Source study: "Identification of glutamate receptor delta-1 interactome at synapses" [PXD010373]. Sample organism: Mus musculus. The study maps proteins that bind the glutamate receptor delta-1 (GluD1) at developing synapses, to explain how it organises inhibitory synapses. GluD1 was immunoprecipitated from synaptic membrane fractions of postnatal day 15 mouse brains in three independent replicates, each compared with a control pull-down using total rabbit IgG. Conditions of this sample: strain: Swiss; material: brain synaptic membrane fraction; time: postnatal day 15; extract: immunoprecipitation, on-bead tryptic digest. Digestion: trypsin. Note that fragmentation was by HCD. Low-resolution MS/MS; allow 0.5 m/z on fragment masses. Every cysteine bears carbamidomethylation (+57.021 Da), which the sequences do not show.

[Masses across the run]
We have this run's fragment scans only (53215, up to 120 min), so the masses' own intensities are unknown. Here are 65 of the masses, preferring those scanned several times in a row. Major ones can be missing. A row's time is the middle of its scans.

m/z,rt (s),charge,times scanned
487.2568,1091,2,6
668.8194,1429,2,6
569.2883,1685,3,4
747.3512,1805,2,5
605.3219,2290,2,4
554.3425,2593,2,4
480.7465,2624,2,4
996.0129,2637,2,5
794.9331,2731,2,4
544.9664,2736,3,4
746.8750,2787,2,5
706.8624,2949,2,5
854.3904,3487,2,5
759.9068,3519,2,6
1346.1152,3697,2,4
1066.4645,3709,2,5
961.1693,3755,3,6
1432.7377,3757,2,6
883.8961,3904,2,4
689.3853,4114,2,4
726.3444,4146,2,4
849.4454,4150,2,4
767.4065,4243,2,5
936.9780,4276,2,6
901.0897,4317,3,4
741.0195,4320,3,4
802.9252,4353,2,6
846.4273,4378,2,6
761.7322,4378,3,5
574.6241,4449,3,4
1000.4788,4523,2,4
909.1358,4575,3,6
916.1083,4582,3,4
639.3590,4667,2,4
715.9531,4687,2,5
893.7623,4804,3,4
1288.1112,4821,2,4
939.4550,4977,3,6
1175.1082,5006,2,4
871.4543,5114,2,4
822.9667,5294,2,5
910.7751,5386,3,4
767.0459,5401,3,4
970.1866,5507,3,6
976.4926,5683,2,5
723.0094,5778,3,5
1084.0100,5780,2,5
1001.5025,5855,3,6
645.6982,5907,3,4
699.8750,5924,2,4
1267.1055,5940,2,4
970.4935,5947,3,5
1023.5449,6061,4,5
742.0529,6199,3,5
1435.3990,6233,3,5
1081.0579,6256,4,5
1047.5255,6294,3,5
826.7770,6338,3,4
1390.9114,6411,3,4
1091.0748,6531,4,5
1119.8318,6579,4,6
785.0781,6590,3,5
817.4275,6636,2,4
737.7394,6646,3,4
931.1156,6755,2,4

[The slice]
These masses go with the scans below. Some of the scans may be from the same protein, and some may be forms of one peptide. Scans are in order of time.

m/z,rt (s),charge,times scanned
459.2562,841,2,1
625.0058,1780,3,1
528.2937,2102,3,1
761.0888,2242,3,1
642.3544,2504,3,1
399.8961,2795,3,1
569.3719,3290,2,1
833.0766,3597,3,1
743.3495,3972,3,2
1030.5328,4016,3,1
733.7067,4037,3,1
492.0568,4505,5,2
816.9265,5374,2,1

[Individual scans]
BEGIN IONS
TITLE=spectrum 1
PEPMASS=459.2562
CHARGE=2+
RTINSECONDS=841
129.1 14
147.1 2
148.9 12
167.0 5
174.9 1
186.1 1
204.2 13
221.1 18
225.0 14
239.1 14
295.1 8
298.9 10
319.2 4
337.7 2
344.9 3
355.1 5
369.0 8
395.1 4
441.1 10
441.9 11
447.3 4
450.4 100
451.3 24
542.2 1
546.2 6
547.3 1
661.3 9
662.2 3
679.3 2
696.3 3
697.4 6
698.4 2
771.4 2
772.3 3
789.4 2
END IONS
First choice: QKDVKDGK (firm, 99%)
Matched peaks: {"129.1": "y1-H2O", "147.1": "y1", "186.1": "y2-H2O", "204.2": "y2", "239.1": "b2-H2O", "319.2": "y3", "355.1": "b3-NH3", "447.3": "y4", "450.4": "precursor-H2O++", "546.2": "y5", "547.3": "y5 isotope", "661.3": "y6", "662.2": "y6 isotope", "696.3": "b6-H2O", "697.4": "b6-NH3", "698.4": "b6-NH3 isotope", "771.4": "b7", "789.4": "y7"}

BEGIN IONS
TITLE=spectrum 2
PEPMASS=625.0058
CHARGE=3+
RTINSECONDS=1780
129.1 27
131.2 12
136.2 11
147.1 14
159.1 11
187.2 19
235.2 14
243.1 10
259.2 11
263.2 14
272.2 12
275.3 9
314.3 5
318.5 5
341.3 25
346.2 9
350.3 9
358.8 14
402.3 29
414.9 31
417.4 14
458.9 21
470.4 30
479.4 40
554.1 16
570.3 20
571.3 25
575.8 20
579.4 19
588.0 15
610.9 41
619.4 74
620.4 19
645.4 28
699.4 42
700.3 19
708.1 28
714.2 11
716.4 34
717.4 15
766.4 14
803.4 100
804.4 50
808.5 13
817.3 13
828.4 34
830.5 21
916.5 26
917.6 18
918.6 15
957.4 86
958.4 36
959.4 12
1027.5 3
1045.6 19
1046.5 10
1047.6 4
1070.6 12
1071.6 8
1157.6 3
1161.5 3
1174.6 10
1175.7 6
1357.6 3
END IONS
First choice: ASLGSGRAAWSLREGQVK (tentative, 55%); else KRLAETQEEISAEVAAK (speculative, 10%)
More than one sequence is compatible with the scan.
Matched peaks for the leading candidate: {"129.1": "y1-H2O", "147.1": "y1", "272.2": "b3", "358.8": "y6++", "458.9": "y8++", "470.4": "b10-H2O++", "479.4": "b10++", "579.4": "b12++", "619.4": "precursor-H2O+++", "699.4": "y6-NH3", "716.4": "y6", "717.4": "y6 isotope", "916.5": "y8", "917.6": "y8 isotope", "957.4": "b10", "958.4": "b10 isotope", "1027.5": "b11-NH3", "1157.6": "b12"}

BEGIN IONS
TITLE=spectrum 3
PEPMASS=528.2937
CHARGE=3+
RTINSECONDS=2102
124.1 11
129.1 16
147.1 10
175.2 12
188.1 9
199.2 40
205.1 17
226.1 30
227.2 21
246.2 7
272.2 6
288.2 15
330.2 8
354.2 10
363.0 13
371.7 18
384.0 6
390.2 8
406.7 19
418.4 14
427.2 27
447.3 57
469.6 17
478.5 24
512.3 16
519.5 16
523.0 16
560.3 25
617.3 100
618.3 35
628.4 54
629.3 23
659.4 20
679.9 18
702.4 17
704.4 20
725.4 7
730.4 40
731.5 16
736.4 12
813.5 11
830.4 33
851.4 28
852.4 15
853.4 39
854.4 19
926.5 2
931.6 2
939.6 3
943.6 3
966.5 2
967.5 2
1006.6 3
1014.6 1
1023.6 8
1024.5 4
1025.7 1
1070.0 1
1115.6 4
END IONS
First choice: QRLTEPQLGLGSQR (firm, 99%)
Matched peaks: {"175.2": "y1", "390.2": "y3", "418.4": "b7-H2O++", "427.2": "b7++", "447.3": "y4", "478.5": "y9++", "512.3": "b9++", "560.3": "y5", "617.3": "y6", "618.3": "y6 isotope", "628.4": "b5", "629.3": "b5 isotope", "725.4": "b6", "730.4": "y7", "731.5": "y7 isotope", "853.4": "b7", "854.4": "b7 isotope", "966.5": "b8", "1006.6": "b9-NH3", "1023.6": "b9", "1024.5": "b9 isotope"}

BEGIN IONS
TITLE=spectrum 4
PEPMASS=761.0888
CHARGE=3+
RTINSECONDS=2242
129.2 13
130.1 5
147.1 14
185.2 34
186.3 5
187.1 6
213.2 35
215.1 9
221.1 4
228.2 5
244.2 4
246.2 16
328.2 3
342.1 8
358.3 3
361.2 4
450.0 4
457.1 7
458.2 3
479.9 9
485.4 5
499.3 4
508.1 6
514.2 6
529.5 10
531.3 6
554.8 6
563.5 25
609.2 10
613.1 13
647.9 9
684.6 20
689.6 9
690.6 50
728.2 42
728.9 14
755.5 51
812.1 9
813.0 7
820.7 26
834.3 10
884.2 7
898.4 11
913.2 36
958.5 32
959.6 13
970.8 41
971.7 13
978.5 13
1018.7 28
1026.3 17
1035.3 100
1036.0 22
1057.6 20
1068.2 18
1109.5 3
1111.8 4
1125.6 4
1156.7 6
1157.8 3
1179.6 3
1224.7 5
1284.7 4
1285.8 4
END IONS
First choice: VLEDGKQQVQVVGLQEREVK (firm, 99%)
Matched peaks: {"129.2": "y1-H2O", "147.1": "y1", "185.2": "a2", "213.2": "b2", "228.2": "y2-H2O", "246.2": "y2", "342.1": "b3", "358.3": "y3-NH3", "457.1": "b4", "479.9": "y8++", "499.3": "b9++", "514.2": "b5", "529.5": "y9++", "531.3": "y4", "563.5": "b10++", "609.2": "y16+++", "613.1": "b11++", "690.6": "y18+++ or b13++", "728.2": "y19+++", "820.7": "y14++", "898.4": "b8", "913.2": "y16++", "958.5": "y8", "959.6": "y8 isotope", "970.8": "y17++", "1018.7": "b18++", "1026.3": "y18-H2O++", "1035.3": "y18++", "1057.6": "y9", "1068.2": "b19++", "1125.6": "b10", "1156.7": "y10", "1157.8": "y10 isotope", "1224.7": "b11", "1284.7": "y11", "1285.8": "y11 isotope"}

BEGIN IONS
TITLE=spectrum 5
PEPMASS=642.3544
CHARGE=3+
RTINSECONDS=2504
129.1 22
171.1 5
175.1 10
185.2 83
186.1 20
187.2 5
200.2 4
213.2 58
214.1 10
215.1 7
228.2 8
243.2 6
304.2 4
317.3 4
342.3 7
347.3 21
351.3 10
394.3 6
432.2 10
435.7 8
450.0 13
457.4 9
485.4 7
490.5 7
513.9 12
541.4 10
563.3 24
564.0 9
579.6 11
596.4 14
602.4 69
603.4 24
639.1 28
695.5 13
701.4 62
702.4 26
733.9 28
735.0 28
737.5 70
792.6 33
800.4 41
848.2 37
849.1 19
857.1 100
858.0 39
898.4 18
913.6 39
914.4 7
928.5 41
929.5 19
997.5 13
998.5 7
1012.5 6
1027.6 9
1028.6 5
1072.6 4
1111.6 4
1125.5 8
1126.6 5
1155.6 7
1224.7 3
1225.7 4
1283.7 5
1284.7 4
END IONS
Relative to scan 4, this peptide measures about 356.20 Da lighter. The peaks in common include scan 4's b2, b3, b8, b10, b10++ and b11. Moved by the same mass, divided by the ion's charge: scan 4's y4 to 175.1 (y1 here), y8 to 602.4 (y5 here), y9 to 701.4 (y6 here), y9++ to 351.3 (y6++ here), y10 to 800.4 (y7 here).
First choice: VLEDGKQQVQVVGLQER (firm, 99%)
Matched peaks: {"175.1": "y1", "185.2": "a2", "213.2": "b2", "304.2": "y2", "342.3": "b3", "351.3": "y6++", "432.2": "y3", "450.0": "b8++", "563.3": "b10++", "602.4": "y5", "603.4": "y5 isotope", "701.4": "y6", "702.4": "y6 isotope", "792.6": "y14++", "800.4": "y7", "857.1": "y15++", "898.4": "b8", "913.6": "y16++", "928.5": "y8", "929.5": "y8 isotope", "997.5": "b9", "998.5": "b9 isotope", "1027.6": "y9", "1028.6": "y9 isotope", "1125.5": "b10", "1126.6": "b10 isotope", "1155.6": "y10", "1224.7": "b11", "1283.7": "y11", "1284.7": "y11 isotope"}

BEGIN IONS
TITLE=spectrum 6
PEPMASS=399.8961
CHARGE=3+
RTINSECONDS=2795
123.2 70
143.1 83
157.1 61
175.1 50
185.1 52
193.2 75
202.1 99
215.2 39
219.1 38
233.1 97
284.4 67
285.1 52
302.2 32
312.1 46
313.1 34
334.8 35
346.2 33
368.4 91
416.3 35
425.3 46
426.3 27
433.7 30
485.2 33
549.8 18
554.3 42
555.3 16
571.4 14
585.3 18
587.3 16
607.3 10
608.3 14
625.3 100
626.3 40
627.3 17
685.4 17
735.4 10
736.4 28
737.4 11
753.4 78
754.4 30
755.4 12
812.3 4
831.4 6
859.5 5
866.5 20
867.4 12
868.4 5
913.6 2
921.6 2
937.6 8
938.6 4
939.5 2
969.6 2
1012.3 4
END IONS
First choice: LFALQAEIHR (firm, 99%)
Matched peaks: {"175.1": "y1", "233.1": "a2", "312.1": "y2", "425.3": "y3", "433.7": "y7++", "554.3": "y4", "607.3": "y5-H2O", "625.3": "y5", "626.3": "y5 isotope", "736.4": "y6-NH3", "737.4": "y6-NH3 isotope", "753.4": "y6", "754.4": "y6 isotope", "866.5": "y7", "867.4": "y7 isotope", "937.6": "y8", "938.6": "y8 isotope"}

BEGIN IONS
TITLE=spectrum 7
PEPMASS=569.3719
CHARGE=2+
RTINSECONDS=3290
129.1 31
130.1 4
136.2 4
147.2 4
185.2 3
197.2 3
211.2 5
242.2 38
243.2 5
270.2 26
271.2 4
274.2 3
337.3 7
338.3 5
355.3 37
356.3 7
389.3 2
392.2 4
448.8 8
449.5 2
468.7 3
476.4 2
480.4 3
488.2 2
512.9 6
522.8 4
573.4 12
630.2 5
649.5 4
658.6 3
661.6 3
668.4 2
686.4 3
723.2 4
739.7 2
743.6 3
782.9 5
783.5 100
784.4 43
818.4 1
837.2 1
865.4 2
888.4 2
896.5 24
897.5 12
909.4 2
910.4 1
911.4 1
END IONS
First choice: IKLTTLLAHK (good, 90%)
Matched peaks: {"129.1": "y1-H2O", "147.2": "y1", "242.2": "b2", "270.2": "b5-H2O++", "355.3": "b3 or y3", "448.8": "y8++", "512.9": "y9++", "783.5": "y7", "784.4": "y7 isotope", "896.5": "y8", "897.5": "y8 isotope"}

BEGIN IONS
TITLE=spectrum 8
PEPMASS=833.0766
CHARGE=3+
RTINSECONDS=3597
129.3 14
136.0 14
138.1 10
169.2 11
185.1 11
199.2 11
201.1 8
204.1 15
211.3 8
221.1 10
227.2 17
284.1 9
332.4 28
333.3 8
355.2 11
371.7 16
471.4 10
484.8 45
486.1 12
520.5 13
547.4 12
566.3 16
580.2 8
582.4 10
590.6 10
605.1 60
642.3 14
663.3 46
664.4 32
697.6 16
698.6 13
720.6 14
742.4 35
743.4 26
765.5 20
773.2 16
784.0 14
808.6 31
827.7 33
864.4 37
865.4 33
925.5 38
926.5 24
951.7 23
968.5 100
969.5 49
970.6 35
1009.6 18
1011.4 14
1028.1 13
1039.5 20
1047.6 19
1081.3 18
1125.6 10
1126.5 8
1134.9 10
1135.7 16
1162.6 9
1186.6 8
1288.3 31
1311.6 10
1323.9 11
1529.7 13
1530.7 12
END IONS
First choice: SRSPVDSPVPASMFAPEPSSPGAAR (firm, 99%)
Matched peaks: {"371.7": "y8++", "471.4": "y5", "484.8": "y10++", "520.5": "y11++", "547.4": "b11++", "642.3": "b6", "742.4": "y8", "765.5": "b15++", "925.5": "b9", "926.5": "b9 isotope", "968.5": "y10", "969.5": "y10 isotope", "1039.5": "y11", "1186.6": "y12", "1311.6": "b13", "1529.7": "b15", "1530.7": "b15 isotope"}

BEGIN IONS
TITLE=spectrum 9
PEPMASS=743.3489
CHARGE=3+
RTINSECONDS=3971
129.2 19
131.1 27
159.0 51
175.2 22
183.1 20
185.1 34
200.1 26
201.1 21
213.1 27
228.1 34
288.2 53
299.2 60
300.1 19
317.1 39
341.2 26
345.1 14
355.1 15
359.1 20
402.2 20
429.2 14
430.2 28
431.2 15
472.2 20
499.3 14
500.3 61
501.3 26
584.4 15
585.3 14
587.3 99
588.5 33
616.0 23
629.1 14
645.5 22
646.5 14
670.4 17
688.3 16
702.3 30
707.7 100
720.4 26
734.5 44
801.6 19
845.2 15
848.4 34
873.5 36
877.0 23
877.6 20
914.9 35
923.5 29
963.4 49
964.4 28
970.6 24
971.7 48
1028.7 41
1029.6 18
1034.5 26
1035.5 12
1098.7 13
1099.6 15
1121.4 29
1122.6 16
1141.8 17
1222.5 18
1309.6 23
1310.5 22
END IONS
First choice: SASAISSDSISTSADNFSPDLR (firm, 99%)
Matched peaks: {"131.1": "a2", "159.0": "b2", "175.2": "y1", "228.1": "b3-H2O", "288.2": "y2", "299.2": "b4-H2O", "317.1": "b4", "402.2": "a5", "430.2": "b5", "499.3": "b6-H2O", "500.3": "y4", "501.3": "y4 isotope", "587.3": "y5", "588.5": "y5 isotope", "734.5": "y6", "848.4": "y7", "963.4": "y8", "964.4": "y8 isotope", "1034.5": "y9", "1121.4": "y10", "1122.6": "y10 isotope", "1222.5": "y11", "1309.6": "y12", "1310.5": "y12 isotope"}

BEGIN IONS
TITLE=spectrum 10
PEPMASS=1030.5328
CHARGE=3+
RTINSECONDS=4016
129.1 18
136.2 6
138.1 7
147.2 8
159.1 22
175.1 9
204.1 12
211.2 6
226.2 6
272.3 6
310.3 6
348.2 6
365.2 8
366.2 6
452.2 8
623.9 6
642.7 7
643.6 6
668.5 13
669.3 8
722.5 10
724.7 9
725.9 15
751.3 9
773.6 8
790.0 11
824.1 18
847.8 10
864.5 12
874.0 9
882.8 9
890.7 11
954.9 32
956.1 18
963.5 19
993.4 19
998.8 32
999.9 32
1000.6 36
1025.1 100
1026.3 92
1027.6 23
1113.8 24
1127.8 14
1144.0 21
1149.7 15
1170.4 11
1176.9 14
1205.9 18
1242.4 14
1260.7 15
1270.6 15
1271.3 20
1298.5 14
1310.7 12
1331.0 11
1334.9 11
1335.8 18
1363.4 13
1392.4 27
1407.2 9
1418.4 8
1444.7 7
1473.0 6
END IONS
First choice: INHSNNAIVKPPEMTPQAAAKELEEVMK (good, 90%)
Matched peaks: {"129.1": "y1-H2O", "147.2": "y1", "211.2": "b2-NH3", "348.2": "b3-NH3", "365.2": "b3", "452.2": "b4", "722.5": "y13++", "751.3": "b7", "824.1": "b15++", "864.5": "b8", "954.9": "y26+++", "963.5": "b9", "998.8": "b19-H2O++", "999.9": "y18++", "1113.8": "y20++", "1170.4": "y21++", "1205.9": "y22++", "1310.7": "y24-H2O++", "1363.4": "y25++", "1407.2": "b26++"}

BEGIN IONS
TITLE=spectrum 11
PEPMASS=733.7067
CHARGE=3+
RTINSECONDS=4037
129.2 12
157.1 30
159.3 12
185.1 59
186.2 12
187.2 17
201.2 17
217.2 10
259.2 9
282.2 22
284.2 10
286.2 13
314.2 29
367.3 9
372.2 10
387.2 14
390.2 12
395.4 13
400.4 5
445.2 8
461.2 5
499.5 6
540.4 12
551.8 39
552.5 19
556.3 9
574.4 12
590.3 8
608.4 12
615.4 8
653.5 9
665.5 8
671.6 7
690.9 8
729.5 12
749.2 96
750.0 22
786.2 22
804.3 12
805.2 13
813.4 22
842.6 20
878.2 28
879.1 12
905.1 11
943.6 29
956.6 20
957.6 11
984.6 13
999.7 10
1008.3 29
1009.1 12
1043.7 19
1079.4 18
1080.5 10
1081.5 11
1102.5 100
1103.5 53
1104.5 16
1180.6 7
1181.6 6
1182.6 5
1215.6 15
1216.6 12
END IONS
First choice: LAEMEEPALLPGENIKDMAK (good, 90%)
Matched peaks: {"129.2": "y1-H2O", "157.1": "a2", "185.1": "b2", "286.2": "a3", "314.2": "b3", "445.2": "b4", "499.5": "y14+++", "540.4": "b10-H2O++", "551.8": "y10++", "556.3": "b5-H2O", "574.4": "b5 or y5-H2O", "608.4": "y11++", "690.9": "b13++", "749.2": "y14++", "813.4": "y15++", "878.2": "y16++", "943.6": "y17++", "984.6": "b9", "1008.3": "y18++", "1043.7": "y19++", "1102.5": "y10", "1103.5": "y10 isotope", "1215.6": "y11", "1216.6": "y11 isotope"}

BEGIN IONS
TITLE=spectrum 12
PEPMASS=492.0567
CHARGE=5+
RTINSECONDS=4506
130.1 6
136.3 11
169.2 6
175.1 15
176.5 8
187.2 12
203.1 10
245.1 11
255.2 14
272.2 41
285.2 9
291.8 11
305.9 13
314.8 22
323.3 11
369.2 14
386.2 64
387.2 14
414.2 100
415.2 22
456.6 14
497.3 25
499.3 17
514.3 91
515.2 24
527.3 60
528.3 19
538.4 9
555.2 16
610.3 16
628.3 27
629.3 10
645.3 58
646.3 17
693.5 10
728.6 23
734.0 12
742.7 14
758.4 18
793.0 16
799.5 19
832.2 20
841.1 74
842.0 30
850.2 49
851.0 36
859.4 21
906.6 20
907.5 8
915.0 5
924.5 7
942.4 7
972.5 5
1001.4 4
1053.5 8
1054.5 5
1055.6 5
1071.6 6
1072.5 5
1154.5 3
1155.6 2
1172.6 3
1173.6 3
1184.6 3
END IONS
First choice: RAGELTEDEVERVITIMQNPR (firm, 99%)
Matched peaks: {"175.1": "y1", "255.2": "y2-NH3", "272.2": "y2", "285.2": "b3", "314.8": "b6++", "323.3": "y5++", "369.2": "y3-NH3", "386.2": "y3", "387.2": "y3 isotope", "414.2": "b4", "415.2": "b4 isotope", "497.3": "y4-NH3", "499.3": "a5", "514.3": "y4", "515.2": "y4 isotope", "527.3": "b5", "528.3": "b5 isotope", "610.3": "b6-H2O or y15+++", "628.3": "b6", "629.3": "b6 isotope", "645.3": "y5", "646.3": "y5 isotope", "693.5": "b12++", "728.6": "y12++", "734.0": "b13-H2O++", "742.7": "b13++", "758.4": "y6", "793.0": "y13++", "799.5": "b14++", "841.1": "b15-H2O++", "850.2": "b15++ or y14++", "859.4": "y7", "915.0": "y15++", "972.5": "y8", "1001.4": "b9", "1071.6": "y9", "1072.5": "y9 isotope"}

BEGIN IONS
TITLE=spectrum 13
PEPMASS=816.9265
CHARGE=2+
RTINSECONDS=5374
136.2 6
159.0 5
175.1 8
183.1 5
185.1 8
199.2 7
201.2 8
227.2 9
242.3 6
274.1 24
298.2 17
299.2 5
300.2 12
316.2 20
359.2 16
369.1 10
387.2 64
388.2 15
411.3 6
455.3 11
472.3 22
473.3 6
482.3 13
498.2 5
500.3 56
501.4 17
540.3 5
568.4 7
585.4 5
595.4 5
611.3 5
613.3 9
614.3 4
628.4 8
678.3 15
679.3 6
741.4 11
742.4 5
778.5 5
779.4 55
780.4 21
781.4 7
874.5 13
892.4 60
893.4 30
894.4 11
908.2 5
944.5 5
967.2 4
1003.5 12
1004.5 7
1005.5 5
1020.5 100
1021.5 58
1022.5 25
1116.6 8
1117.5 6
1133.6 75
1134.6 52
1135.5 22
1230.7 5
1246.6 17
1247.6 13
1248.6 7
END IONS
First choice: ILCLLDGIM(ox)DGQIR (good, 90%)
Matched peaks: {"175.1": "y1", "199.2": "a2", "227.2": "b2", "359.2": "a3", "369.1": "b3-H2O", "387.2": "b3", "388.2": "b3 isotope", "455.3": "y4-H2O", "472.3": "a4", "473.3": "y4", "482.3": "b4-H2O", "500.3": "b4", "501.4": "b4 isotope", "585.4": "a5", "595.4": "b5-H2O", "613.3": "b5", "614.3": "b5 isotope", "1003.5": "y9-NH3", "1004.5": "y9-NH3 isotope", "1020.5": "y9", "1021.5": "y9 isotope", "1116.6": "y10-NH3", "1117.5": "y10-NH3 isotope", "1133.6": "y10", "1134.6": "y10 isotope", "1246.6": "y11", "1247.6": "y11 isotope"}

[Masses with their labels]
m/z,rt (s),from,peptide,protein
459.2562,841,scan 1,QKDVKDGK,Rps18
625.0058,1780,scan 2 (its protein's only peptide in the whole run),ASLGSGRAAWSLREGQVK (uncertain),"Rps6kl1, if the peptide is right (rests on one peptide)"
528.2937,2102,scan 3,QRLTEPQLGLGSQR,Stim1
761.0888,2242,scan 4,VLEDGKQQVQVVGLQEREVK,Kif2a
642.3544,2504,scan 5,VLEDGKQQVQVVGLQER,Kif2a
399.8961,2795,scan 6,LFALQAEIHR,Wdr91
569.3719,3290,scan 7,IKLTTLLAHK,Wdr91
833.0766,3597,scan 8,SRSPVDSPVPASMFAPEPSSPGAAR,Gtpbp1
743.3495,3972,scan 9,SASAISSDSISTSADNFSPDLR,Mtmr2
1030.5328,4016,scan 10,INHSNNAIVKPPEMTPQAAAKELEEVMK,Srek1
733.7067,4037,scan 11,LAEMEEPALLPGENIKDMAK,Mtmr2
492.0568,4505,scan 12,RAGELTEDEVERVITIMQNPR,Rps18
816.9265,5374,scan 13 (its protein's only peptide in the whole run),ILCLLDGIM(ox)DGQIR,Hdac10 (rests on one peptide)

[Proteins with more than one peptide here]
- Scans 1 and 12: 2 peptides of Small ribosomal subunit protein uS13 (Rps18, P62270). These scans cover residues 55-75 and 87-94 of its 152 residues.
- Scans 4 and 5: 2 peptides of Kinesin-like protein KIF2A (Kif2a, P28740). These scans cover residues 385-404 of its 705 residues.
- Scans 6 and 7: 2 peptides of WD repeat-containing protein 91 (Wdr91, Q7TMQ7). These scans cover residues 199-208 and 738-747 of its 748 residues.
- Scans 9 and 11: 2 peptides of Phosphatidylinositol-3,5-bisphosphate 3-phosphatase MTMR2 (Mtmr2, Q9Z2D1). These scans cover residues 41-62 and 70-89 of its 643 residues.